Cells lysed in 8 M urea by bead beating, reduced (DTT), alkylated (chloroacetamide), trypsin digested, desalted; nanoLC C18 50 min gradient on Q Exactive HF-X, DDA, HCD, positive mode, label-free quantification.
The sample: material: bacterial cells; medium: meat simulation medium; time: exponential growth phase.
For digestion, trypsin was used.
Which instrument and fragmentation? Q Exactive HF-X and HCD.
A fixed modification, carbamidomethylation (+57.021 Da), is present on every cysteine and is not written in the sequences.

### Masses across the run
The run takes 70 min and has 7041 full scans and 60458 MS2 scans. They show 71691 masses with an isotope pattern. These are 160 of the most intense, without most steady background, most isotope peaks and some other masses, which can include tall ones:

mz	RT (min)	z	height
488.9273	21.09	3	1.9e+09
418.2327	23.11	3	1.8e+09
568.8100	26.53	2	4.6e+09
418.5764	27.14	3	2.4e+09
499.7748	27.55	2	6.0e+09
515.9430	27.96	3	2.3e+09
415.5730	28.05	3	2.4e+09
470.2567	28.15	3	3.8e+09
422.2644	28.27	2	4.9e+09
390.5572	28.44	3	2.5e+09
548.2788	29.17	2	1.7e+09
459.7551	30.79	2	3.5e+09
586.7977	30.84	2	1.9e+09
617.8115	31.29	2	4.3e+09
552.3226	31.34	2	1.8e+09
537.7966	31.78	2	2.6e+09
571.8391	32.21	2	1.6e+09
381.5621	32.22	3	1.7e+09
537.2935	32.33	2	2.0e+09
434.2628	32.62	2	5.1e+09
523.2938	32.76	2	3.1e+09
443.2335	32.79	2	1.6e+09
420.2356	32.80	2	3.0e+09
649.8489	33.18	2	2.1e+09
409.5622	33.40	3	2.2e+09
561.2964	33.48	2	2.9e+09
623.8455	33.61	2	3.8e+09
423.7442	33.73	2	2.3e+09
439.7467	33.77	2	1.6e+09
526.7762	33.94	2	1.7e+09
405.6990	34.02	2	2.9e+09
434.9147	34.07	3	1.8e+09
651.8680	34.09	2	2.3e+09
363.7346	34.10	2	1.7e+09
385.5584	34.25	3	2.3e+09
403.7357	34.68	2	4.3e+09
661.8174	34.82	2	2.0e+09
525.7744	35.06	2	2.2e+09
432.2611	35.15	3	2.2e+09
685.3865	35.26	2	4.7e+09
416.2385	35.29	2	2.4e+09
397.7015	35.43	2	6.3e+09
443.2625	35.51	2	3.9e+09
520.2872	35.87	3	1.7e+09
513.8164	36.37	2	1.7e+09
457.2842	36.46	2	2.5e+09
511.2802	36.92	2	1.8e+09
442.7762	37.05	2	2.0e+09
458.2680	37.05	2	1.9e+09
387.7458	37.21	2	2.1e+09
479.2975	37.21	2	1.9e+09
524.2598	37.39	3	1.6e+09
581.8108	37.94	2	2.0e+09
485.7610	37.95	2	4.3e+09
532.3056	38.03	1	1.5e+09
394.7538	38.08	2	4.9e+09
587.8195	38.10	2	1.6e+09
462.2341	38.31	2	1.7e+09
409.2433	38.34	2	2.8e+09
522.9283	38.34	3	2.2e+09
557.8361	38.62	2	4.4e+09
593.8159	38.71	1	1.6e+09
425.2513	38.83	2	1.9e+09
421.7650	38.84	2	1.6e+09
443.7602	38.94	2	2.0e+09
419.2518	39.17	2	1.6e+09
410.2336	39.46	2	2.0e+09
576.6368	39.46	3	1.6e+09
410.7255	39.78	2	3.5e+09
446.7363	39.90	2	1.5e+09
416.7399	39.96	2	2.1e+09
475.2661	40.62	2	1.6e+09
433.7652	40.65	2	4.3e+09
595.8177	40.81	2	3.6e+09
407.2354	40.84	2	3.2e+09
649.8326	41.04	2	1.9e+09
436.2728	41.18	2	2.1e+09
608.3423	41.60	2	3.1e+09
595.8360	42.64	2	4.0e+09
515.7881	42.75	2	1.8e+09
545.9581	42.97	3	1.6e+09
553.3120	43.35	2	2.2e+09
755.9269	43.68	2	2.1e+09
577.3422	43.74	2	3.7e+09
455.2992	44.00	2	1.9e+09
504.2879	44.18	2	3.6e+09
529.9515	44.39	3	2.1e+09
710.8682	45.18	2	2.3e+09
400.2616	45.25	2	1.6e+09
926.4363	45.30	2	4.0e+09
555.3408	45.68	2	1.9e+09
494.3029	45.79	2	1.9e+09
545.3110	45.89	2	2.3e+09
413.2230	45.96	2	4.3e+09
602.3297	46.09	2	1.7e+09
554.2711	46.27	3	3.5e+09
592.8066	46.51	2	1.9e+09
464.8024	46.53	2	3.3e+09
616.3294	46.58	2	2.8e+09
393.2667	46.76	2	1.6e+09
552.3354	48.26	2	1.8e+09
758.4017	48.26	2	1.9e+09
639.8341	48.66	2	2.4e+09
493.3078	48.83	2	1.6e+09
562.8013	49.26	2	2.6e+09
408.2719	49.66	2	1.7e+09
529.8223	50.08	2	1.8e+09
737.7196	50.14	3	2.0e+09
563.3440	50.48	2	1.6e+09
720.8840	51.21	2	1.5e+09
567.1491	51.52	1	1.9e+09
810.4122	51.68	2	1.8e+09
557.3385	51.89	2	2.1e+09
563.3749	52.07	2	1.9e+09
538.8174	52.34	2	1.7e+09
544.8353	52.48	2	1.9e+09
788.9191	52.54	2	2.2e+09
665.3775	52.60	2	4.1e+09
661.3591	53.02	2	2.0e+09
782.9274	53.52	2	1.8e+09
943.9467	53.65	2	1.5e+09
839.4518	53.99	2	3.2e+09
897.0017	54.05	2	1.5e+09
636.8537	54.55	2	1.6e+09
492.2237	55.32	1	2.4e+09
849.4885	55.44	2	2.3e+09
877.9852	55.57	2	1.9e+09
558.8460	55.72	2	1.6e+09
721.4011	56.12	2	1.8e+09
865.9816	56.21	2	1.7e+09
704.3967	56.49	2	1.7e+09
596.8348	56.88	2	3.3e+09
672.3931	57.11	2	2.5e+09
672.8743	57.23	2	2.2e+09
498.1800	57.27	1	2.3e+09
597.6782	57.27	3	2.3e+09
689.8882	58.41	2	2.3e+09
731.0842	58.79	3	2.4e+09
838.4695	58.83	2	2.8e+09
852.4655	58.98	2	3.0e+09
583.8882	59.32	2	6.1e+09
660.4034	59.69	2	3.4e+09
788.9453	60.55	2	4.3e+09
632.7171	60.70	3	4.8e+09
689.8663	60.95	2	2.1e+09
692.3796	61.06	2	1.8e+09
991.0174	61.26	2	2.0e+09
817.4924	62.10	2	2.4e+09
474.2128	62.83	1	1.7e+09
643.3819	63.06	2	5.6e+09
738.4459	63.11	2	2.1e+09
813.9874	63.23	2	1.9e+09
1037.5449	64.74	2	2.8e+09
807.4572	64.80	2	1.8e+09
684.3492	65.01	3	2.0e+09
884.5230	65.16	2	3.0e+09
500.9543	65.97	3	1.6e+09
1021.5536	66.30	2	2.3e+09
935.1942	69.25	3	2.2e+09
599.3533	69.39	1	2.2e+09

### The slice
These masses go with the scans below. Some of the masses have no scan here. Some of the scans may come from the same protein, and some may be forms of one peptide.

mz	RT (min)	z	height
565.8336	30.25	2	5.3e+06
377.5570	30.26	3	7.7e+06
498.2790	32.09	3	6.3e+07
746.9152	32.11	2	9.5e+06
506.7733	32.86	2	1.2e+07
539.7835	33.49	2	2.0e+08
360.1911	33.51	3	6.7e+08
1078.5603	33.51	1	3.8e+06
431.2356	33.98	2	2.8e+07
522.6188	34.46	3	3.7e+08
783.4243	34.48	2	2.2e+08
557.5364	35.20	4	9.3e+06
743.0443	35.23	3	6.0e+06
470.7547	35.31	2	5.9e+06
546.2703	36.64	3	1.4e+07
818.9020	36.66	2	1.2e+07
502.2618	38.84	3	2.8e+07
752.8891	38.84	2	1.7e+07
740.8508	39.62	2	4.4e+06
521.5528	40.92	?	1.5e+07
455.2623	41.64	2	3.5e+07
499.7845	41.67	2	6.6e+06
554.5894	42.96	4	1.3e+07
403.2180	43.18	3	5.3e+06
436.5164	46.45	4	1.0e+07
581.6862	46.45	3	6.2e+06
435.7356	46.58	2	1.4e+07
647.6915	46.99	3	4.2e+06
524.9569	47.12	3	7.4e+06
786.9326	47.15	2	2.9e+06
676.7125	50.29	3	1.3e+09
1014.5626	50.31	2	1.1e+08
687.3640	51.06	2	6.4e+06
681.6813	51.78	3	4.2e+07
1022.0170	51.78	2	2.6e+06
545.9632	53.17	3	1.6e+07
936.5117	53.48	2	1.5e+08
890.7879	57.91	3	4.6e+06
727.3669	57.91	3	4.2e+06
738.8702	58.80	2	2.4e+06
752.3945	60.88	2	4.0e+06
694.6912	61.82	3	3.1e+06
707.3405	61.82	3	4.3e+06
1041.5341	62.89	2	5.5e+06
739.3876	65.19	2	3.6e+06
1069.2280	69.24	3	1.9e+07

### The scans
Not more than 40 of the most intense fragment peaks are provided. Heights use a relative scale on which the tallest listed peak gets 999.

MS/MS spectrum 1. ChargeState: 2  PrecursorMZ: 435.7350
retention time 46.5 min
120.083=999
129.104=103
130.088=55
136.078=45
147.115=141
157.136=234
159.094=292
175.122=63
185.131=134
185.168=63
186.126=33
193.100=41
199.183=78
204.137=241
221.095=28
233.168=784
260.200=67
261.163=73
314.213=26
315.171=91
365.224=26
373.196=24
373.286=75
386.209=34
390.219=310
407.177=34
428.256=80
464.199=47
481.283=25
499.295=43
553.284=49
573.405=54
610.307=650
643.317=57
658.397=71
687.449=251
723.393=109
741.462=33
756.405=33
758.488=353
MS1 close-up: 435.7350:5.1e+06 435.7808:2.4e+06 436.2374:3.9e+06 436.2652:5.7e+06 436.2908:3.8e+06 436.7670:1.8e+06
Fragment matches: immonium F at 120.083, a2 at 233.168, y5 at 610.307, y3 at 390.219, immonium W at 159.094, y2 at 204.137, y1 at 147.115, y6 at 723.393, y1-H2O at 129.104, b2 at 261.163, y1-NH3 at 130.088, y4 at 553.284, internal-GYWG at 464.199, immonium Y at 136.078, internal-GY-CO at 193.100, internal-GYW at 407.177, y2-H2O at 186.126, internal-GY at 221.095, y3-NH3 at 373.196
Possible sequences:
  FIGYWGK (99%)
Source protein: Metal-dependent carboxypeptidase (ypwA, A0A2X0QIF6)

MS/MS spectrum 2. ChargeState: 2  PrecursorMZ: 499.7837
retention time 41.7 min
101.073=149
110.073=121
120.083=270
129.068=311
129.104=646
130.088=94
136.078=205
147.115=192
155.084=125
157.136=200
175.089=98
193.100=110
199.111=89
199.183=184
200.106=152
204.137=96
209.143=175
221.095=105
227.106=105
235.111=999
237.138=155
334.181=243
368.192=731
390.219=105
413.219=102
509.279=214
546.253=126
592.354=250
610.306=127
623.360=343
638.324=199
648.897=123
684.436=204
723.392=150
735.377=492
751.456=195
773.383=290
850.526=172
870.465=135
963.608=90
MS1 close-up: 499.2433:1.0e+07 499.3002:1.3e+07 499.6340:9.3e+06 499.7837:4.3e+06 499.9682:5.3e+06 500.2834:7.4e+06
Against scan 1, this peptide measures about 128.10 Da heavier. The peaks in common include that scan's y1, y2, y3, y5 and y6.
Fragment matches: y1-H2O at 129.104, immonium F at 120.083, immonium Y at 136.078, y1 at 147.115, y6 at 723.392, y7 at 870.465, y5 at 610.306, y3 at 390.219, y2 at 204.137, y1-NH3 at 130.088
Possible sequences:
  KFIGYWGK (99%)
Source protein: Metal-dependent carboxypeptidase (ypwA, A0A2X0QIF6)
Probable co-eluting peptide: AGAIGYLVKPLHEK (3+, m/z 499.30): b2 at 129.068, b3 at 200.106, y3 at 413.219, y5 at 623.360, y6 at 751.456, y7 at 850.526, y8 at 963.608

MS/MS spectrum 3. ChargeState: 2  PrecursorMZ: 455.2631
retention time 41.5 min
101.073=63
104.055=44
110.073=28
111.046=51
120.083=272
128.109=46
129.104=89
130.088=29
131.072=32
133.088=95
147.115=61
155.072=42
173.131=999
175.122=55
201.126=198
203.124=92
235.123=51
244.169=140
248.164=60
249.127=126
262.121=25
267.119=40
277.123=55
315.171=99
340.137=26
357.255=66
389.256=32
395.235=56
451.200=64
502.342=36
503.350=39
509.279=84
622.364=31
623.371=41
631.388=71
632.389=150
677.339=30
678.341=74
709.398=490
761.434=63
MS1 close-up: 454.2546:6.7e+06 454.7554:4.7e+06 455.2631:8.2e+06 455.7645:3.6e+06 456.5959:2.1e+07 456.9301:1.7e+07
Fragment matches: a2 at 173.131, y6 at 709.398, immonium F at 120.083, b2 at 201.126, internal-FT at 249.127, internal-SIN at 315.171, y1-H2O at 129.104, y4 at 509.279, y1 at 147.115, y2 at 248.164, y3 at 395.235, y5 at 622.364, y1-NH3 at 130.088, internal-NF at 262.121
Possible sequences:
  TVSINFTK (99%)
Source protein: Metal-dependent carboxypeptidase (ypwA, A0A2X0QIF6)

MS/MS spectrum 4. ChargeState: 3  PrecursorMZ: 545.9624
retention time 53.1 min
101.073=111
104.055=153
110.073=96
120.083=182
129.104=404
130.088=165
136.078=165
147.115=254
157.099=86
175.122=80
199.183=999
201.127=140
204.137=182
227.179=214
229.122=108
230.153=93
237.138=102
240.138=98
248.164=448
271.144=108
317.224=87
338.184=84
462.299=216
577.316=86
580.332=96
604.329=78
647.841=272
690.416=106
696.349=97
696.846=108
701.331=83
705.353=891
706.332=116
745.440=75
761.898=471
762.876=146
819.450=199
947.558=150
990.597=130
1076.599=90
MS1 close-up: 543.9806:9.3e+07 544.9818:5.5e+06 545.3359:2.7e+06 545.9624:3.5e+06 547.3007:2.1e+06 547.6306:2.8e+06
Fragment matches: a2 at 199.183, y12++ at 705.353, y13++ at 761.898, y2 at 248.164, y1-H2O at 129.104, y11++ at 647.841, y1 at 147.115, y4 at 462.299, b2 at 227.179, y7 at 819.450, y1-NH3 at 130.088, immonium M at 104.055, y8 at 947.558, internal-LD-CO at 201.127, internal-LD at 229.122, y12-NH3++ at 696.846, y6 at 690.416, y12-H2O++ at 696.349, y2-H2O at 230.153, y9 at 1076.599, y10++ at 604.329
Possible sequences:
  LLDSMEKEIDTITK (99%)
Source protein: Septation ring formation regulator EzrA (CNY62_09255, A0A291KI27)

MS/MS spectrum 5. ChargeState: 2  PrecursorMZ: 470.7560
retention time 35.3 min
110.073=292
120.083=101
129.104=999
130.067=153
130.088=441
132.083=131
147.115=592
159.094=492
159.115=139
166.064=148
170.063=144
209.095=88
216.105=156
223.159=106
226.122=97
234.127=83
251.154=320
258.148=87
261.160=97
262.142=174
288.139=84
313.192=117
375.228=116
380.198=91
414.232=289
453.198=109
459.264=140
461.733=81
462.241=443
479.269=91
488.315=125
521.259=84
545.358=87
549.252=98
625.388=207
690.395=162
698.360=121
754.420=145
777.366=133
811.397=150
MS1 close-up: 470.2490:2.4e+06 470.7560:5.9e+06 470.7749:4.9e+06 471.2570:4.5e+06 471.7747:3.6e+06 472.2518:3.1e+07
Fragment matches: y1-H2O at 129.104, y1 at 147.115, immonium W at 159.094, prec-NH3++ at 462.241, y1-NH3 at 130.088, immonium H at 110.073, y2 at 262.142, y6 at 754.420, y4 at 488.315, y5++ at 313.192, y3 at 375.228, b3 at 453.198, internal-EHL at 380.198, internal-HLID at 479.269, a2 at 288.139
Possible sequences:
  WEHLIDK (99%)
Source protein: Septation ring formation regulator EzrA (CNY62_09255, A0A291KI27)

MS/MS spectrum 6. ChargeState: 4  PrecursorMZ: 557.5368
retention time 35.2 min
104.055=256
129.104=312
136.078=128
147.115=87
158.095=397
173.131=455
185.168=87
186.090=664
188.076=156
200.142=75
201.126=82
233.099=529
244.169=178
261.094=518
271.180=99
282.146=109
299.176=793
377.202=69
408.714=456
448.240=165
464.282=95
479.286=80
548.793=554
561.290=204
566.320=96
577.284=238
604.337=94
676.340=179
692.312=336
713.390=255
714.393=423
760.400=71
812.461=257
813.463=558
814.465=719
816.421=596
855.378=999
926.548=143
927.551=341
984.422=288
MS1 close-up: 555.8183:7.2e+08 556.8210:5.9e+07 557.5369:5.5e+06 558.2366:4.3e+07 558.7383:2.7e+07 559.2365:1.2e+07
Fragment matches: a2 at 173.131, y1-NH3 at 158.095, immonium M at 104.055, y5 at 561.290, y18+++ at 676.340, immonium Y at 136.078, b2 at 201.126, y7 at 760.400
Possible sequences:
  TVSEKYELSEETAAKPASMR (60%)
Source protein: Septation ring formation regulator EzrA (CNY62_09255, A0A291KI27), if the peptide is right

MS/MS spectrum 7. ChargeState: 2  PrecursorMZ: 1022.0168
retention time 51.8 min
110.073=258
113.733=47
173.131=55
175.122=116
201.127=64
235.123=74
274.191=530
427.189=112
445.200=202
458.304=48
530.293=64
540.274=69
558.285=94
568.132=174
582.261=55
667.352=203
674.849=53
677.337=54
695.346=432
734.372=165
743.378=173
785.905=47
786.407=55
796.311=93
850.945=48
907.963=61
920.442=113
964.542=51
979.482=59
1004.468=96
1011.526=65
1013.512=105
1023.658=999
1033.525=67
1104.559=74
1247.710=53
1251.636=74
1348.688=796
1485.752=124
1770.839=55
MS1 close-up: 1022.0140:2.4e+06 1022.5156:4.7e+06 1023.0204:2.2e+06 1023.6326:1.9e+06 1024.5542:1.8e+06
Fragment matches: y12 at 1348.688, y2 at 274.191, b6 at 695.346, immonium H at 110.073, a6 at 667.352, b4 at 445.200, y13++ at 743.378, y13-H2O++ at 734.372, y13 at 1485.752, y1 at 175.122, y8 at 920.442, b4-H2O at 427.189, prec-NH3++ at 1013.512, b5 at 558.285, internal-HP at 235.123, y11 at 1251.636, y10 at 1104.559, b5-H2O at 540.274, y9 at 1033.525, a5 at 530.293, a2 at 201.127, y16++ at 907.963, b6-H2O at 677.337, y12++ at 674.849
Possible sequences:
  IDDTIHPFAITMNQGDVR (99%)
Source protein: Metal-dependent carboxypeptidase (ypwA, A0A2X0QIF6)

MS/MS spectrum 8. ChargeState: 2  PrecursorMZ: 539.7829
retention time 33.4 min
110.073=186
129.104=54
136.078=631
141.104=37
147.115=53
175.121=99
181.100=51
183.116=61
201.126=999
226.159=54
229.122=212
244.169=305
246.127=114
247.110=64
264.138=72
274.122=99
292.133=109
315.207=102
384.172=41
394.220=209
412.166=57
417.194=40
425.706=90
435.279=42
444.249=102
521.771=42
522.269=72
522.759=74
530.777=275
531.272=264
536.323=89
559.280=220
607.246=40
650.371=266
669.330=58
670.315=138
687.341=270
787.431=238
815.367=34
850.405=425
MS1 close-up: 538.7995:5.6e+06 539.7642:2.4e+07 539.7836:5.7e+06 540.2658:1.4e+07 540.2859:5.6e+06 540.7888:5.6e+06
Fragment matches: immonium Y at 136.078, prec-H2O++ at 530.777, y5 at 650.371, prec-NH3++ at 531.272, y6 at 787.431, y6++ at 394.220, immonium H at 110.073, b2 at 292.133, y1 at 175.121, b2-H2O at 274.122, y4 at 536.323, a2 at 264.138, b3-NH3 at 412.166, y3 at 435.279
Possible sequences:
  QYHNTFLR (99%)
Source protein: Small ribosomal subunit protein uS4 (rpsD, A0A1D2KMZ7)
Probable co-eluting peptide: DLYQDEAPK (2+, m/z 539.76): y1 at 147.115, b2 at 229.122, y2 at 244.169, y3 at 315.207, y4 at 444.249, y5 at 559.280, y6 at 687.341, y7 at 850.405

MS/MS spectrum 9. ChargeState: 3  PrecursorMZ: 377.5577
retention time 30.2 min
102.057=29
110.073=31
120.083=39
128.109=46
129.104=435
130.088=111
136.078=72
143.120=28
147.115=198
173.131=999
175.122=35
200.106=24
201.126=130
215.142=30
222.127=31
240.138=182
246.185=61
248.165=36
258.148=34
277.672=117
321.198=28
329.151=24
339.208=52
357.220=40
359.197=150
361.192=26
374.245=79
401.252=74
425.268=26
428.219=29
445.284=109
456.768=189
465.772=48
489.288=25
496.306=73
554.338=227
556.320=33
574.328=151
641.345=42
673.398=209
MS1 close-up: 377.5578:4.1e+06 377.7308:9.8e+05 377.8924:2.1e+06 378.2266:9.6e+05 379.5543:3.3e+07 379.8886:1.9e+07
Fragment matches: a2 at 173.131, y1-H2O at 129.104, y7 at 673.398, y1 at 147.115, y9-H2O++ at 456.768, internal-EK-H2O at 240.138, y6 at 574.328, b2 at 201.126, y1-NH3 at 130.088, y5 at 445.284, y4 at 374.245, y8++ at 401.252, y2 at 246.185, y9++ at 465.772, y4-NH3 at 357.220, internal-EK at 258.148, y6-H2O at 556.320, immonium E at 102.057, internal-AGA at 200.106, internal-EAGA at 329.151
Possible sequences:
  SLEKVEAGAVK (99%)
Source protein: Septation ring formation regulator EzrA (CNY62_09255, A0A291KI27)

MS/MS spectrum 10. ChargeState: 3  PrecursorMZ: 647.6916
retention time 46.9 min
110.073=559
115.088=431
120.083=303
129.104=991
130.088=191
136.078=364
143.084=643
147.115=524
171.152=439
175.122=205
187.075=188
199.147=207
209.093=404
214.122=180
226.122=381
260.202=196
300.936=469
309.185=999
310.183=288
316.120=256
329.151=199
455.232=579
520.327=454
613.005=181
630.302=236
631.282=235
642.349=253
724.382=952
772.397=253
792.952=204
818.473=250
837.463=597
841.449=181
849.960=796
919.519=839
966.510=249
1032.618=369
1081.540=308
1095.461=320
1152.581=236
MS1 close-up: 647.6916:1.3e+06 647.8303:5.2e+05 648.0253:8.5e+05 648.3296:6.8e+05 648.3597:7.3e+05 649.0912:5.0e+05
Fragment matches: y1-H2O at 129.104, y8 at 919.519, y15++ at 849.960, b8++ at 455.232, immonium H at 110.073, y1 at 147.115, b2-NH3 at 226.122, b7 at 772.397, y7 at 818.473, y2 at 260.202, y1-NH3 at 130.088, y15-NH3++ at 841.449
Possible sequences:
  NKDTIEAHITSLETQIK (90%)
Source protein: Septation ring formation regulator EzrA (CNY62_09255, A0A291KI27)
Probable co-eluting peptide: AAADELGM(+15.99)PLYK (2+, m/z 647.83): b2 at 143.084, b3 at 214.122, y2 at 310.183, b4 at 329.151, y6 at 724.382, y7 at 837.463, y8 at 966.510, y9 at 1081.540, y10 at 1152.581

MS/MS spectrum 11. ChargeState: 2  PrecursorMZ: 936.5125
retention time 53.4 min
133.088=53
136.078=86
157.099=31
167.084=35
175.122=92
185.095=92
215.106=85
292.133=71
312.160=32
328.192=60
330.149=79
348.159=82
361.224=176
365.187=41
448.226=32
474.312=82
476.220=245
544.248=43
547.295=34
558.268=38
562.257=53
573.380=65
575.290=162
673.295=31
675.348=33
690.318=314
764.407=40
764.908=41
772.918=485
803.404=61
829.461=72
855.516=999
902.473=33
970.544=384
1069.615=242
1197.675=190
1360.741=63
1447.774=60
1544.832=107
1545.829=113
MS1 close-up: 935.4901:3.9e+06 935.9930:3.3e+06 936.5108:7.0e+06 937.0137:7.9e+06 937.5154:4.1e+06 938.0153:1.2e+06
Fragment matches: y8 at 855.516, y14++ at 772.918, y9 at 970.544, internal-PSYQVD at 690.318, internal-PSYQ at 476.220, y10 at 1069.615, y11 at 1197.675, y3 at 361.224, internal-PSYQV at 575.290, y14 isotope at 1545.829, y14 at 1544.832, y1 at 175.122, internal-PS at 185.095, immonium Y at 136.078, b2 at 215.106, y4 at 474.312, internal-PSY at 348.159, internal-PSY-H2O at 330.149, y15++ at 829.461, internal-YQ at 292.133, y5 at 573.380, y12 at 1360.741, b7 at 803.404, b3 at 328.192, y13 at 1447.774, y14-NH3++ isotope at 764.908, y14-NH3++ at 764.407, internal-PS-H2O at 167.084, b6 at 675.348, b8 at 902.473, internal-VDP at 312.160, internal-PS-CO at 157.099
Possible sequences:
  VDIPSYQVDPGQVISVR (99%)
Source protein: Small ribosomal subunit protein uS4 (rpsD, A0A1D2KMZ7)

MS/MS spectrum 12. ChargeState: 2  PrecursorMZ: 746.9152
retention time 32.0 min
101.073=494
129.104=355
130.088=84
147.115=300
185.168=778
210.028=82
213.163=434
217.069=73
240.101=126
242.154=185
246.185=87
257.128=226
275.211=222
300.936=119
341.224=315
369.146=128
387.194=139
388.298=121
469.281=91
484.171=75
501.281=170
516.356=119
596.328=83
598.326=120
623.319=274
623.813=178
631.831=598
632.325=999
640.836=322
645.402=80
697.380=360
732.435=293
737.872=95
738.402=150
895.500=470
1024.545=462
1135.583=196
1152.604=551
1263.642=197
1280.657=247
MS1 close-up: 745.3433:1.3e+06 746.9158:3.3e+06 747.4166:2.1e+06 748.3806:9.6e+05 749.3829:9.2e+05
Fragment matches: y10-NH3++ at 632.325, a2 at 185.168, y10-H2O++ at 631.831, y9 at 1152.604, immonium Q at 101.073, y7 at 895.500, y8 at 1024.545, b2 at 213.163, y11++ at 697.380, y1-H2O at 129.104, y10++ at 640.836, b3 at 341.224, y1 at 147.115, y6 at 732.435, y10 at 1280.657, internal-QQ at 257.128, y2 at 275.211, y10-NH3 at 1263.642, y9-NH3 at 1135.583, internal-LQ at 242.154, prec-NH3++ at 738.402, y3 at 388.298, b5 at 598.326, y4 at 516.356, b4 at 469.281, y1-NH3 at 130.088, y5 at 645.402
Possible sequences:
  VLQQEYSEQLKK (99%)
Source protein: Septation ring formation regulator EzrA (CNY62_09255, A0A291KI27)

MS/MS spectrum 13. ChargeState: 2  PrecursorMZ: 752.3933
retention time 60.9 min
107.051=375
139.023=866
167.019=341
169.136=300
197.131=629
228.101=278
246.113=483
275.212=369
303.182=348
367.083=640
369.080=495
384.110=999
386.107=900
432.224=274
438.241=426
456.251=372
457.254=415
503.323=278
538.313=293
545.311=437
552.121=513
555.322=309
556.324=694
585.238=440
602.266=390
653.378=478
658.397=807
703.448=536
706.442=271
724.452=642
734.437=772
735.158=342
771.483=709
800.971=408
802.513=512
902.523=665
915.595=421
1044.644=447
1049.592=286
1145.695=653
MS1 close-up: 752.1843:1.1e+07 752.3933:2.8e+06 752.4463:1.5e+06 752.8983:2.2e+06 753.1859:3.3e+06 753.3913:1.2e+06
Fragment matches: y5 at 658.397, y6 at 771.483, y7 at 902.523, b5-NH3 at 585.238, y4 at 545.311, b5 at 602.266, y2 at 303.182, y8 at 1049.592, y3 at 432.224
Possible sequences:
  (+26.02)-QGENFMILLEQR (85%)
Source protein: Small ribosomal subunit protein uS4 (rpsD, A0A1D2KMZ7)

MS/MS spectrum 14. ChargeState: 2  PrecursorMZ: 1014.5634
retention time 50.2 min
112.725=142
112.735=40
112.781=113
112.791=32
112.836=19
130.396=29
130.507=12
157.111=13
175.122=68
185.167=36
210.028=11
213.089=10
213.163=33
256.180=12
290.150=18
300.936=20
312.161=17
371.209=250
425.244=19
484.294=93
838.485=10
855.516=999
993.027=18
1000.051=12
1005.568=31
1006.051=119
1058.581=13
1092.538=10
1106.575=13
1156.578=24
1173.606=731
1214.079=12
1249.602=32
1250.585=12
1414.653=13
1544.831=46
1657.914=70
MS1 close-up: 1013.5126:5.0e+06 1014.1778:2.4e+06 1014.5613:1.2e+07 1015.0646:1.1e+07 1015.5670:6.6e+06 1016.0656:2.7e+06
Relative to scan 11, the neutral mass is about 156.10 Da heavier. The peaks in common include that scan's y1, y8 and y14. Shifted by that mass: that scan's b2 to 371.209 (b3 here), b3 to 484.294 (b4 here), b8 to 1058.581 (b9 here).
Fragment matches: y8 at 855.516, b10 at 1173.606, b3 at 371.209, prec-NH3++ at 1006.051, b4 at 484.294, y15 at 1657.914, y1 at 175.122, y14 at 1544.831, internal-VI-CO at 185.167, internal-VI at 213.163, b10-NH3 at 1156.578, internal-VDIP at 425.244, internal-VDP at 312.161, b9 at 1058.581, y1-H2O at 157.111, b2 at 256.180, internal-DP at 213.089, y8-NH3 at 838.485
Possible sequences:
  RVDIPSYQVDPGQVISVR (90%)
Source protein: Small ribosomal subunit protein uS4 (rpsD, A0A1D2KMZ7)

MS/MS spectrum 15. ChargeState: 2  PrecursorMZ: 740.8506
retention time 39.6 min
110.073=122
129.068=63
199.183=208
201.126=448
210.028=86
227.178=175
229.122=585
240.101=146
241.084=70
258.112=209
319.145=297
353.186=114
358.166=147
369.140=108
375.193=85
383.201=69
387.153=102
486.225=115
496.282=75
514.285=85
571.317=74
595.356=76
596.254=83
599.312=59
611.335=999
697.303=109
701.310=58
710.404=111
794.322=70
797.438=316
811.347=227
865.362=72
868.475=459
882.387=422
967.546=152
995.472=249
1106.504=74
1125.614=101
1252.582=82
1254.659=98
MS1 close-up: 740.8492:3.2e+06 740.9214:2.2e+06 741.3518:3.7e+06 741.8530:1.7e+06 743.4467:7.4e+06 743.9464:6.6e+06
Fragment matches: b2 at 229.122, a2 at 201.126, y7 at 882.387, y2 at 319.145, y8 at 995.472, y6 at 811.347, internal-EQ at 258.112, b3 at 358.166, internal-EQ-H2O at 240.101, immonium H at 110.073, b4 at 486.225, y5 at 697.303, y4 at 596.254, y10 at 1252.582, y9-NH3 at 1106.504, a5 at 571.317, y7-NH3 at 865.362, y6-NH3 at 794.322, b5 at 599.312
Possible sequences:
  VEEQLANTNYHY (99%)
Source protein: Septation ring formation regulator EzrA (CNY62_09255, A0A291KI27)
Probable co-eluting peptide: ILEGTVASVPPQGGR (2+, m/z 740.92): b2 at 227.178, y6 at 611.335, y7 at 710.404, y8 at 797.438, y9 at 868.475, y10 at 967.546, y12 at 1125.614, y13 at 1254.659

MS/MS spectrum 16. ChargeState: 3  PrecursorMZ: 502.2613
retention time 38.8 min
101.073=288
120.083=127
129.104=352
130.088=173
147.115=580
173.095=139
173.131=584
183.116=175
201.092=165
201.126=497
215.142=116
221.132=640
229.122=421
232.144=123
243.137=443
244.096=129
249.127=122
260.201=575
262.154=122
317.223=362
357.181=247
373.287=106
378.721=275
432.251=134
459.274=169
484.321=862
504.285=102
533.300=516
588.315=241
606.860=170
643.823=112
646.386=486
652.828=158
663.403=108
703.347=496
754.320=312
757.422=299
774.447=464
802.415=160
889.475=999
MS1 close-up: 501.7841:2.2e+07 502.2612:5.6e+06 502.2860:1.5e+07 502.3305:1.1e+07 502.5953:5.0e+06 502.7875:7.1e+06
Fragment matches: a2 at 173.131, b2 at 201.126, b2-H2O at 183.116, y11++ at 652.828, y2 at 262.154, y11-H2O++ at 643.823, y4 at 504.285
Possible sequences:
  SLEEADDKLIESR (90%)
Source protein: Septation ring formation regulator EzrA (CNY62_09255, A0A291KI27)

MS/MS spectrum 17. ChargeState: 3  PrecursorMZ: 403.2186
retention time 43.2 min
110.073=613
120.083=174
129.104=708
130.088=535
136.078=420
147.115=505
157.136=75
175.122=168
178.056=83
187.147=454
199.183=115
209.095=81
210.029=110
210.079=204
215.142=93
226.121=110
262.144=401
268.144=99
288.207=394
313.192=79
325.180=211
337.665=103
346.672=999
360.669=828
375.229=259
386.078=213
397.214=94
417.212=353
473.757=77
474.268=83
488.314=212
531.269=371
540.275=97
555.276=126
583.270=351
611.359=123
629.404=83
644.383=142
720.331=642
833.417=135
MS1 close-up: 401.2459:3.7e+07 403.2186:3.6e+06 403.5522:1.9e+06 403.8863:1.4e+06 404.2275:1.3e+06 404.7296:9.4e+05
Relative to scan 5, this peptide measures about 267.14 Da heavier. The peaks in common include that scan's y1, y2, y3, y4 and y5++. Moved by the same mass: scan 5's b3 to 720.331 (b5 here).
Fragment matches: b5++ at 360.669, y1-H2O at 129.104, b5 at 720.331, immonium H at 110.073, y1-NH3 at 130.088, y1 at 147.115, y2 at 262.144, b8++ at 531.269, b6++ at 417.212, b4 at 583.270, y3 at 375.229, y4 at 488.314, b6 at 833.417, a4 at 555.276, b2 at 268.144, prec-H2O+++ at 397.214, y5++ at 313.192, b7++ at 473.757
Possible sequences:
  (-17.03)-QRWEHLIDK (99%)
Source protein: Septation ring formation regulator EzrA (CNY62_09255, A0A291KI27)

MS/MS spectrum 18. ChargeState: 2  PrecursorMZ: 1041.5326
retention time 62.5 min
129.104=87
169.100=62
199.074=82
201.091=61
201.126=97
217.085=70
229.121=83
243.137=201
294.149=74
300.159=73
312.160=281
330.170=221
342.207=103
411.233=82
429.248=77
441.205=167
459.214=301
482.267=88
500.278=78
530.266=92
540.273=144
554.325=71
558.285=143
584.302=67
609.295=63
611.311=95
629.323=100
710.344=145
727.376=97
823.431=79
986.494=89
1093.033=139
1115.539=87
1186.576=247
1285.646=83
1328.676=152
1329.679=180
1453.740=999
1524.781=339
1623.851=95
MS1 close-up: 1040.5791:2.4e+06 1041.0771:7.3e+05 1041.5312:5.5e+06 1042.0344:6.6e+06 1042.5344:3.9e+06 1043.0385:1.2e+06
Fragment matches: y13 at 1453.740, y14 at 1524.781, b4 at 459.214, b3-H2O at 312.160, y10 at 1186.576, b3 at 330.170, internal-LE at 243.137, b4-H2O at 441.205, y6 at 710.344, b5-H2O at 540.273, b5 at 558.285, internal-LEV at 342.207, b6 at 629.323, y13++ at 727.376, internal-SL at 201.126, b6-H2O at 611.311, y15 at 1623.851, y8 at 986.494, y1-H2O at 129.104, y9 at 1115.539, y11 at 1285.646, internal-EV at 229.121, b2-H2O at 199.074, y7 at 823.431, internal-EVA at 300.159, b2 at 217.085, y5 at 609.295, internal-AP at 169.100, internal-AE at 201.091
Possible sequences:
  ESLEVAPAVAEYLTFDAEK (99%)
Source protein: Small ribosomal subunit protein uS4 (rpsD, A0A1D2KMZ7)

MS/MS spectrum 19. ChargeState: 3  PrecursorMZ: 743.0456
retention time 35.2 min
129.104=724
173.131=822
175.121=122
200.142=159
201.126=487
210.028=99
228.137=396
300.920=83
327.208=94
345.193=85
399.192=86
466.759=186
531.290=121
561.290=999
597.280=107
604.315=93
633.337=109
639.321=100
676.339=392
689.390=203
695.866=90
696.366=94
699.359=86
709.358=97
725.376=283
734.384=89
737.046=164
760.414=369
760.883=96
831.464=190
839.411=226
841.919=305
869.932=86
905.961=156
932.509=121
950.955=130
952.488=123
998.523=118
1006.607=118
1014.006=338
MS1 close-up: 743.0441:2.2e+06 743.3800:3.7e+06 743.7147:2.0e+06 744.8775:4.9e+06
Fragment matches: y5 at 561.290, a2 at 173.131, b2 at 201.126, y18+++ at 676.339, y18++ at 1014.006, y15++ at 841.919, y6 at 689.390, y8 at 831.464, y9++ at 466.759, prec-H2O+++ at 737.046, internal-AK at 200.142, y16++ at 905.961, b18-H2O++ at 952.488, y1 at 175.121, y9 at 932.509, y12++ at 639.321, y19+++ at 709.358, y13++ isotope at 696.366, y13++ at 695.866, b4-H2O at 399.192
Possible sequences:
  TVSEKYELSEETAAKPASMR (99%)
Source protein: Septation ring formation regulator EzrA (CNY62_09255, A0A291KI27)

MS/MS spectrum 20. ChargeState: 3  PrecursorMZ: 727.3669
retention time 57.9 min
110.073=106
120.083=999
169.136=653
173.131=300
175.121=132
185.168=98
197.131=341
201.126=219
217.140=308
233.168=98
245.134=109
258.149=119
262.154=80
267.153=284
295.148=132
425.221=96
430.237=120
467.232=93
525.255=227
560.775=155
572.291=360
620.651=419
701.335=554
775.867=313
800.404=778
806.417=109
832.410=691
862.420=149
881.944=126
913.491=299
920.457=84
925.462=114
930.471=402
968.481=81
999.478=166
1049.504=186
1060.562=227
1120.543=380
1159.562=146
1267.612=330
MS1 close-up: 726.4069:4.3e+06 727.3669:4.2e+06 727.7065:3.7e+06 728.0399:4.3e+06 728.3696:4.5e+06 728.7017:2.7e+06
Fragment matches: immonium F at 120.083, y6 at 800.404, y5 at 701.335, b10 at 1120.543, y4 at 572.291, b11 at 1267.612, y7 at 913.491, y8 at 1060.562, b9++ at 525.255, b9 at 1049.504, b10++ at 560.775, y1 at 175.121, b7 at 806.417, immonium H at 110.073, y3 at 425.221, b4 at 467.232, b8 at 920.457, y2 at 262.154
Possible sequences:
  SELHPEINEAFIVEFYSR (90%)
Source protein: Small ribosomal subunit protein uS4 (rpsD, A0A1D2KMZ7)

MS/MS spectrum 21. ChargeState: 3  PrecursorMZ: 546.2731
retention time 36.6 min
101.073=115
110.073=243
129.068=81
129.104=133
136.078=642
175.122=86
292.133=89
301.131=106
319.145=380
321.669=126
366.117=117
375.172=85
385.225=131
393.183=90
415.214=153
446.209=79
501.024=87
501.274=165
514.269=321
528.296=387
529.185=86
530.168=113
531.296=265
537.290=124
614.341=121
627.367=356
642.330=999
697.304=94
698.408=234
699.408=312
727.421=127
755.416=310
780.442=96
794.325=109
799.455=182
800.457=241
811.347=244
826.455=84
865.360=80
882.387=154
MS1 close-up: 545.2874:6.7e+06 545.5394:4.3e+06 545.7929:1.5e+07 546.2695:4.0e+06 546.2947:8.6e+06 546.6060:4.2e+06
Compared with scan 15, the neutral mass is about 156.11 Da heavier. Shared peaks include that scan's y2, y5, y6 and y7. Shifted by that mass: scan 15's b2 to 385.225 (b3 here), b3 to 514.269 (b4 here), b4 to 642.330 (b5 here), b5 to 755.416 (b6 here).
Fragment matches: b5 at 642.330, immonium Y at 136.078, y2 at 319.145, b4 at 514.269, b6 at 755.416, y6 at 811.347, immonium H at 110.073, y7 at 882.387, b3 at 385.225, a6 at 727.421, b5++ at 321.669, immonium Q at 101.073, y6-NH3 at 794.325, y2-H2O at 301.131, y5 at 697.304, b7 at 826.455, y7-NH3 at 865.360
Possible sequences:
  RVEEQLANTNYHY (99%)
Source protein: Septation ring formation regulator EzrA (CNY62_09255, A0A291KI27)

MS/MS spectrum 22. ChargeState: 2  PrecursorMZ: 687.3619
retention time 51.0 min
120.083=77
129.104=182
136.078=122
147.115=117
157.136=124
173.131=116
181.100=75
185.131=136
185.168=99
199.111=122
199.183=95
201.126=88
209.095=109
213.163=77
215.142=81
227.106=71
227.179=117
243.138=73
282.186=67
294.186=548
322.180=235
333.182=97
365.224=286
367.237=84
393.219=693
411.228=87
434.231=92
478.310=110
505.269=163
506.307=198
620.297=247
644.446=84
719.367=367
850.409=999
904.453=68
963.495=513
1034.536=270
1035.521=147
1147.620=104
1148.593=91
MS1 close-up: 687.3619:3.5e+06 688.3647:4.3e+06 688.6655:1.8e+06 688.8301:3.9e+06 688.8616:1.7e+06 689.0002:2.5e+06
Fragment matches: y8 at 850.409, b4-H2O at 393.219, y9 at 963.495, y7 at 719.367, y10 at 1034.536, y6 at 620.297, b3-H2O at 322.180, b5-H2O at 506.307, y1-H2O at 129.104, y5 at 505.269, internal-LA at 185.131, internal-LA-CO at 157.136, a2 at 199.111, y1 at 147.115, b2-H2O at 209.095, y11 at 1147.620, y3 at 333.182, y4 at 434.231, b4 at 411.228, b2 at 227.106, internal-PLA at 282.186
Possible sequences:
  EPLAIMVDATGEK (99%)
Source protein: Metal-dependent carboxypeptidase (ypwA, A0A2X0QIF6)

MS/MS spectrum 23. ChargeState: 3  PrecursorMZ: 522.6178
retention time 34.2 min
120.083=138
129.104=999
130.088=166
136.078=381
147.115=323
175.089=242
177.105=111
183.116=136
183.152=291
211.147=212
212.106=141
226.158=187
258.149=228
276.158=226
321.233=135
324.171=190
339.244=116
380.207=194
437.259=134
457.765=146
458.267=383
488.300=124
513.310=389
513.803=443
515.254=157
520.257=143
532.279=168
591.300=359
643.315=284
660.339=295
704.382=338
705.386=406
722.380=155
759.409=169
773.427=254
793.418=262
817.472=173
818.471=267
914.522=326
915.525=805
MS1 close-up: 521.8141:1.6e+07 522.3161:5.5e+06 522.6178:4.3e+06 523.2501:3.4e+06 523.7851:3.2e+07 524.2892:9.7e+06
Fragment matches: y1-H2O at 129.104, internal-KLSE at 458.267, immonium Y at 136.078, y1 at 147.115, y5 at 660.339, y5-NH3 at 643.315, b7 at 793.418, y6 at 773.427, y2-H2O at 258.149, y2 at 276.158, y4 at 532.279, y1-NH3 at 130.088, y4-NH3 at 515.254, b6 at 722.380
Possible sequences:
  TKLSEYALQQQEK (99%)
Source protein: Small ribosomal subunit protein uS4 (rpsD, A0A1D2KMZ7)

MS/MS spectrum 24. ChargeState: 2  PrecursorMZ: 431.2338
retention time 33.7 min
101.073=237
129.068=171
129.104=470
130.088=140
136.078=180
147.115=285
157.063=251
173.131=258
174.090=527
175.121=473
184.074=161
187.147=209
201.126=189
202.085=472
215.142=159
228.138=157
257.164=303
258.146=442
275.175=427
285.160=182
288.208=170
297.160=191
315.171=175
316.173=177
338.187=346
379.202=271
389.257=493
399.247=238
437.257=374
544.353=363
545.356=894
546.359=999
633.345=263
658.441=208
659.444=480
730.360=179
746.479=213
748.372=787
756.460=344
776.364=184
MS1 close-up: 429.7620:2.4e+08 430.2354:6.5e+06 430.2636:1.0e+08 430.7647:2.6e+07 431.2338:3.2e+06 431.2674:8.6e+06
Fragment matches: y6 at 748.372, y1 at 175.121, y3 at 437.257, y2 at 338.187, y5 at 633.345, a2 at 201.126, immonium Y at 136.078, y6-H2O at 730.360
Possible sequences:
  LDN(-17.03)VVYR (75%)
Source protein: Small ribosomal subunit protein uS4 (rpsD, A0A1D2KMZ7), if the peptide is right

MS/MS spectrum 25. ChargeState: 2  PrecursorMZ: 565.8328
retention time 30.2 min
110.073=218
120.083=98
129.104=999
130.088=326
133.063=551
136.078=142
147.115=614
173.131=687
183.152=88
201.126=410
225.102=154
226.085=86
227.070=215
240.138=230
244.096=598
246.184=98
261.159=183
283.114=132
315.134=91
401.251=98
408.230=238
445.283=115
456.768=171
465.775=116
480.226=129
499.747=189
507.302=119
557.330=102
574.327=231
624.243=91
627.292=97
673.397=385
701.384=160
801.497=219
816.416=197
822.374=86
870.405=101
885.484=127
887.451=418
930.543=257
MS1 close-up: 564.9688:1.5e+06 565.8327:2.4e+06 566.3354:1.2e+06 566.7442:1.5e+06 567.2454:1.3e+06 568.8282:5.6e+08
Same neutral mass as scan 9, in a different charge state and at about the same time. Recurring here: scan 9's b2, y1, y2, y5, y6, y7, y8++ and y9++.
Fragment matches: y1-H2O at 129.104, a2 at 173.131, y1 at 147.115, b2 at 201.126, y7 at 673.397, y1-NH3 at 130.088, y9 at 930.543, y6 at 574.327, y8 at 801.497, y9-H2O++ at 456.768, b9 at 885.484, y9++ at 465.775, y5 at 445.283, y8++ at 401.251, y2 at 246.184
Possible sequences:
  SLEKVEAGAVK (99%)
Source protein: Septation ring formation regulator EzrA (CNY62_09255, A0A291KI27)

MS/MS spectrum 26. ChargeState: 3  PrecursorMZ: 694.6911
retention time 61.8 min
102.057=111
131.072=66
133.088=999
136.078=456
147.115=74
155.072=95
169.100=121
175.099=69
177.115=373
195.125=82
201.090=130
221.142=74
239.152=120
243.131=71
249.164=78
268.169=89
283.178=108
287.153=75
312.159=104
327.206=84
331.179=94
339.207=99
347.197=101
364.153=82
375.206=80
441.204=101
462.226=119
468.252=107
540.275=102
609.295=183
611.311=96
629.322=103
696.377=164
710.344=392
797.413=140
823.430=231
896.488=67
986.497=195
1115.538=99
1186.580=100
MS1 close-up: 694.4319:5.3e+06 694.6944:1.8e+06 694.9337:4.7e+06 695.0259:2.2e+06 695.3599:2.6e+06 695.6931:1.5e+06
The same neutral mass as scan 18, at another charge. Shared peaks include that scan's b6, y5, y6, y7, y8, y9 and y10.
Fragment matches: immonium Y at 136.078, y6 at 710.344, y7 at 823.430, y8 at 986.497, y5 at 609.295, b8 at 797.413, internal-AE at 201.090, internal-AP at 169.100, y4 at 462.226, a1 at 102.057, internal-PAVAE at 468.252, b3-H2O at 312.159, b6 at 629.322, b5-H2O at 540.275, b4-H2O at 441.204, y3 at 347.197, y10 at 1186.580, internal-VAPA at 339.207, y9 at 1115.538, b6-H2O at 611.311, internal-VAP at 268.169, internal-AEY at 364.153, y1 at 147.115, b9 at 896.488
Possible sequences:
  ESLEVAPAVAEYLTFDAEK (99%)
Source protein: Small ribosomal subunit protein uS4 (rpsD, A0A1D2KMZ7)

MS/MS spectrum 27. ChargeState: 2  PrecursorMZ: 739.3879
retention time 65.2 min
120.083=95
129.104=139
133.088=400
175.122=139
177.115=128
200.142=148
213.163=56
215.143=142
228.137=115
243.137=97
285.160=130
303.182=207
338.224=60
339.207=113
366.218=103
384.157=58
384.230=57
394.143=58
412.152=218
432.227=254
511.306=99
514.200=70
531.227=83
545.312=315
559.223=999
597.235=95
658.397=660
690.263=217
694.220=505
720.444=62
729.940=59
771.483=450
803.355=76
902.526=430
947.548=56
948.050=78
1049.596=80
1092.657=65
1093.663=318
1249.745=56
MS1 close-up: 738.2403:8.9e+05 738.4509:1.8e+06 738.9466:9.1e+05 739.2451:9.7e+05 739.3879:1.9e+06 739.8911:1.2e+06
Compared with scan 13, the neutral mass is about 26.01 Da lighter. Recurring here: that scan's y2, y3, y4, y5, y6, y7 and y8.
Fragment matches: b5-NH3 at 559.223, y5 at 658.397, y6 at 771.483, y7 at 902.526, y4 at 545.312, y3 at 432.227, b4-NH3 at 412.152, b6-NH3 at 690.263, y2 at 303.182, internal-LE-CO at 215.143, y1 at 175.122, internal-LE at 243.137, immonium F at 120.083, y8 at 1049.596, b7-NH3 at 803.355
Possible sequences:
  QGENFMILLEQR (99%)
Source protein: Small ribosomal subunit protein uS4 (rpsD, A0A1D2KMZ7)

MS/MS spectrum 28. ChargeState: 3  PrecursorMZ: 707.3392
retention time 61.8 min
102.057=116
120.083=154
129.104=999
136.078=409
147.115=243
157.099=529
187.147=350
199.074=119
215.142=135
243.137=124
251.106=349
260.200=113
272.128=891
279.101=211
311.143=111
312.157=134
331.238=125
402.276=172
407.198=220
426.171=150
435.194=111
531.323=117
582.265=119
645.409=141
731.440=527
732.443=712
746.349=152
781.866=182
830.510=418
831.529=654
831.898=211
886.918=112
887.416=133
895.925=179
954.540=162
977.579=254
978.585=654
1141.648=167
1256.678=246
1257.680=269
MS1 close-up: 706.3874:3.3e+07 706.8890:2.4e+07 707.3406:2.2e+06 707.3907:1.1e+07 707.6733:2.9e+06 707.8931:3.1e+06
Fragment matches: immonium Y at 136.078, y1 at 147.115, y14++ at 781.866, y16++ at 895.925, immonium F at 120.083, y13++ at 746.349, b3-H2O at 312.157, y16-H2O++ isotope at 887.416, b2-H2O at 199.074, a1 at 102.057, y16-H2O++ at 886.918
Possible sequences:
  ESLEVAPAVAEYLTFDAEK, carrying a calcium ion in place of two protons (+37.947 Da) at an undetermined site (35%)
Source protein: Small ribosomal subunit protein uS4 (rpsD, A0A1D2KMZ7), if the peptide is right

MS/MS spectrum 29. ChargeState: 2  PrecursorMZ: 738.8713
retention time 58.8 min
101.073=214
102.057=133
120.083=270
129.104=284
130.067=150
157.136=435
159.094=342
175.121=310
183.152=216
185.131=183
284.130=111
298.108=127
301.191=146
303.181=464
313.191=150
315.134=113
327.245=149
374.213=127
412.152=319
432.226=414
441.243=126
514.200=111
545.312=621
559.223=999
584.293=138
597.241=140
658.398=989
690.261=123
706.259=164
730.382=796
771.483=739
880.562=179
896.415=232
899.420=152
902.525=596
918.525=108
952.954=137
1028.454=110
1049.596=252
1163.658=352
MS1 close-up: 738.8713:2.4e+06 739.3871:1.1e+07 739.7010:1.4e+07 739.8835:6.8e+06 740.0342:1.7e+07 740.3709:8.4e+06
Relative to scan 27, the neutral mass is about 1.03 Da lighter. The peaks in common include scan 27's y1, y2, y3, y4, y5 and y6.
Fragment matches: b5 at 559.223, y5 at 658.398, y6 at 771.483, y4 at 545.312, y2 at 303.181, y3 at 432.226, b4 at 412.152, y1 at 175.121, immonium F at 120.083, immonium Q at 101.073, b6 at 706.259, immonium E at 102.057, internal-M(+15.99)IL at 374.213, b3 at 298.108, y7 at 918.525
Possible sequences:
  (-17.03)-QGENFM(+15.99)ILLEQR (99%)
Source protein: Small ribosomal subunit protein uS4 (rpsD, A0A1D2KMZ7)

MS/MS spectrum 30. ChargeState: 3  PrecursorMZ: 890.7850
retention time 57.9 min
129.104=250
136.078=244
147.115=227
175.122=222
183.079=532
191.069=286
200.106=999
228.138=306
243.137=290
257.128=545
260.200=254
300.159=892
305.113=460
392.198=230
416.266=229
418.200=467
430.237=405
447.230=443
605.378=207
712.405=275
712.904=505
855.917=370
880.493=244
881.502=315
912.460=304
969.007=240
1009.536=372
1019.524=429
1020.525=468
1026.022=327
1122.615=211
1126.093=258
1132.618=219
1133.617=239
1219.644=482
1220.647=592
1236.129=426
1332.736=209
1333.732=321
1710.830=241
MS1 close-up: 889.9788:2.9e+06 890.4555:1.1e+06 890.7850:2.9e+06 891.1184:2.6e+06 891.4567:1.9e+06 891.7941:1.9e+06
Fragment matches: b2 at 200.106, b3 at 257.128, b2-NH3 at 183.079, y21++ at 1236.129, y8 at 1009.536, y14++ at 855.917, y17++ at 1026.022, y15++ at 912.460, y19++ at 1126.093, y2 at 260.200, y1-H2O at 129.104, immonium Y at 136.078, y7 at 880.493, y14 at 1710.830, y16++ at 969.007, y1 at 147.115, y9 at 1122.615
Possible sequences:
  AQGYSLNLINCDQAIESFKEELK (99%)
Source protein: Septation ring formation regulator EzrA (CNY62_09255, A0A291KI27)

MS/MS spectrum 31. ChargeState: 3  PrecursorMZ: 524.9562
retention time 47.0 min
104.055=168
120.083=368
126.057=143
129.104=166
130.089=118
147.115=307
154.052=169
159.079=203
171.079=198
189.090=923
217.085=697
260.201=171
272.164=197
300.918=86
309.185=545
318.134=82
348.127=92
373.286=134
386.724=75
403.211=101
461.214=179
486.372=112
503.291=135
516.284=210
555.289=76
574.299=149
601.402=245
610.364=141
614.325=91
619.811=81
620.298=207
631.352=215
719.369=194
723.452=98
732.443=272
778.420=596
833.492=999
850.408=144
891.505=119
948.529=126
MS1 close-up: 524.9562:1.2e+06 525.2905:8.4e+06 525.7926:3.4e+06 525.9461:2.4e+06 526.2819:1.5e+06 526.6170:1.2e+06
Against scan 22, this peptide measures about 199.14 Da heavier. The peaks in common include scan 22's y1, y6, y7 and y8. Shifted by that mass: scan 22's b4 to 610.364 (b6 here).
Fragment matches: y1 at 147.115, y6 at 620.298, y7 at 719.369, immonium M at 104.055, y1-H2O at 129.104, y8 at 850.408, b6 at 610.364, y1-NH3 at 130.089, b7 at 723.452, y12-NH3++ at 614.325
Possible sequences:
  AKEPLAIMVDATGEK (90%)
Source protein: Metal-dependent carboxypeptidase (ypwA, A0A2X0QIF6)
Probable co-eluting peptide: TGLFQDLQK (2+, m/z 525.29): b2 at 159.079, b3 at 272.164, y4 at 503.291, y5 at 631.352, y6 at 778.420, y7 at 891.505, y8 at 948.529

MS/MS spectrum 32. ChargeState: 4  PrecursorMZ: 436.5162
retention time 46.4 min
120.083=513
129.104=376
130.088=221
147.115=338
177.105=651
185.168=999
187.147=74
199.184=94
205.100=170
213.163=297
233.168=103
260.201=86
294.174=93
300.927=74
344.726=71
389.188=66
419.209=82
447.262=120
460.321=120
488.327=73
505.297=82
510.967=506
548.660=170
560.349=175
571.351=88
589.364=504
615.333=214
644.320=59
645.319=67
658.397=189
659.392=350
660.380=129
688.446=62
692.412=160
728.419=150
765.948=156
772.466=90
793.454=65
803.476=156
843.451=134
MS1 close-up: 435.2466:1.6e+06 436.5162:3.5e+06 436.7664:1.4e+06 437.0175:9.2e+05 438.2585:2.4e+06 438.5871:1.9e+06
Fragment matches: a2 at 185.168, immonium F at 120.083, y13+++ at 510.967, y1-H2O at 129.104, y1 at 147.115, b2 at 213.163, y1-NH3 at 130.088, y5 at 560.349, y14+++ at 548.660, y12++ at 692.412, y13++ at 765.948, y7 at 803.476, b6 at 728.419, y4 at 447.262, internal-FDR at 419.209, y6++ at 344.726, y6 at 688.446
Possible sequences:
  VLFDRPVIDKLNSVK (99%)
Source protein: Septation ring formation regulator EzrA (CNY62_09255, A0A291KI27)

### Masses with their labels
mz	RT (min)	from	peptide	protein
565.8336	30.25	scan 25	SLEKVEAGAVK	Septation ring formation regulator EzrA (A0A291KI27)
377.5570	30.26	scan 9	SLEKVEAGAVK	Septation ring formation regulator EzrA (A0A291KI27)
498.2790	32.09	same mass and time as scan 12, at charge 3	VLQQEYSEQLKK	Septation ring formation regulator EzrA (A0A291KI27)
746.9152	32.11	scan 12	VLQQEYSEQLKK	Septation ring formation regulator EzrA (A0A291KI27)
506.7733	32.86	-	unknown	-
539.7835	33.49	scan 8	QYHNTFLR	rpsD
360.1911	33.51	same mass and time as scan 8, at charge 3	QYHNTFLR	rpsD
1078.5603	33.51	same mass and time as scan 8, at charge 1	QYHNTFLR	rpsD
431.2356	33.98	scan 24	LDN(-17.03)VVYR (uncertain)	rpsD, if the peptide is right
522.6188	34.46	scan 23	TKLSEYALQQQEK	rpsD
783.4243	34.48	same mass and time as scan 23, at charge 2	TKLSEYALQQQEK	rpsD
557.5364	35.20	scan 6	TVSEKYELSEETAAKPASMR (uncertain)	Septation ring formation regulator EzrA (A0A291KI27), if the peptide is right
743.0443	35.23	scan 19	TVSEKYELSEETAAKPASMR	Septation ring formation regulator EzrA (A0A291KI27)
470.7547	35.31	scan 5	WEHLIDK	Septation ring formation regulator EzrA (A0A291KI27)
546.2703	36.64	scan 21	RVEEQLANTNYHY	Septation ring formation regulator EzrA (A0A291KI27)
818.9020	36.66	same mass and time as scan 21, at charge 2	RVEEQLANTNYHY	Septation ring formation regulator EzrA (A0A291KI27)
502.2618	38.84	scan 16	SLEEADDKLIESR	Septation ring formation regulator EzrA (A0A291KI27)
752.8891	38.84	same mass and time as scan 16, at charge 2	SLEEADDKLIESR	Septation ring formation regulator EzrA (A0A291KI27)
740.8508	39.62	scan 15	VEEQLANTNYHY	Septation ring formation regulator EzrA (A0A291KI27)
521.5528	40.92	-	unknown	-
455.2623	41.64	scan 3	TVSINFTK	ypwA
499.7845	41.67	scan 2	KFIGYWGK	ypwA
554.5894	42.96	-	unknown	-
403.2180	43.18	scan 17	(-17.03)-QRWEHLIDK	Septation ring formation regulator EzrA (A0A291KI27)
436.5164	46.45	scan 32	VLFDRPVIDKLNSVK	Septation ring formation regulator EzrA (A0A291KI27)
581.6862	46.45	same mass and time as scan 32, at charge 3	VLFDRPVIDKLNSVK	Septation ring formation regulator EzrA (A0A291KI27)
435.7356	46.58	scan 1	FIGYWGK	ypwA
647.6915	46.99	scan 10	NKDTIEAHITSLETQIK	Septation ring formation regulator EzrA (A0A291KI27)
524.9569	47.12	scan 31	AKEPLAIMVDATGEK	ypwA
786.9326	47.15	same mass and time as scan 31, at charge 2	AKEPLAIMVDATGEK	ypwA
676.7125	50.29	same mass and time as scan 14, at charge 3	RVDIPSYQVDPGQVISVR	rpsD
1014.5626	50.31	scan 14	RVDIPSYQVDPGQVISVR	rpsD
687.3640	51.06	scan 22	EPLAIMVDATGEK	ypwA
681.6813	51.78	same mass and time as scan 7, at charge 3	IDDTIHPFAITMNQGDVR	ypwA
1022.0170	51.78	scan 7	IDDTIHPFAITMNQGDVR	ypwA
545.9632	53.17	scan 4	LLDSMEKEIDTITK	Septation ring formation regulator EzrA (A0A291KI27)
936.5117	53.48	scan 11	VDIPSYQVDPGQVISVR	rpsD
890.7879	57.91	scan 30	AQGYSLNLINCDQAIESFKEELK	Septation ring formation regulator EzrA (A0A291KI27)
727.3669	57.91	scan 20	SELHPEINEAFIVEFYSR	rpsD
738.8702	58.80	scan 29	(-17.03)-QGENFM(+15.99)ILLEQR	rpsD
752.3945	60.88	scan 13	(+26.02)-QGENFMILLEQR	rpsD
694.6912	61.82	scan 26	ESLEVAPAVAEYLTFDAEK	rpsD
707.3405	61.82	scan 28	ESLEVAPAVAEYLTFDAEK, carrying a calcium ion in place of two protons (+37.947 Da) at an undetermined site (only a guess)	rpsD, if the peptide is right
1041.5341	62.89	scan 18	ESLEVAPAVAEYLTFDAEK	rpsD
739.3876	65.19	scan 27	QGENFMILLEQR	rpsD
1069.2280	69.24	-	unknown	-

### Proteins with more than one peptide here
- Scans 1, 2, 3, 7, 22 and 31: 6 peptides of Metal-dependent carboxypeptidase (ypwA, A0A2X0QIF6). These scans cover residues 6-13, 143-150, 230-247 and 467-481 of its 502 residues.
- Scans 4, 5, 9, 10, 12, 15, 16, 17, 19, 21, 25, 30 and 32: 12 peptides of Septation ring formation regulator EzrA (CNY62_09255, A0A291KI27). These scans cover residues 53-67, 84-92, 126-139, 154-166, 212-228, 257-279, 348-367, 410-421 and 559-582 of its 582 residues. Scan 6 may belong here too.
- Scans 8, 11, 13, 14, 18, 20, 23, 26, 27 and 29: 7 peptides of Small ribosomal subunit protein uS4 (rpsD, A0A1D2KMZ7). These scans cover residues 42-54, 67-74, 82-93, 125-142, 153-171 and 183-200 of its 200 residues. Scans 24 and 28 may belong here too.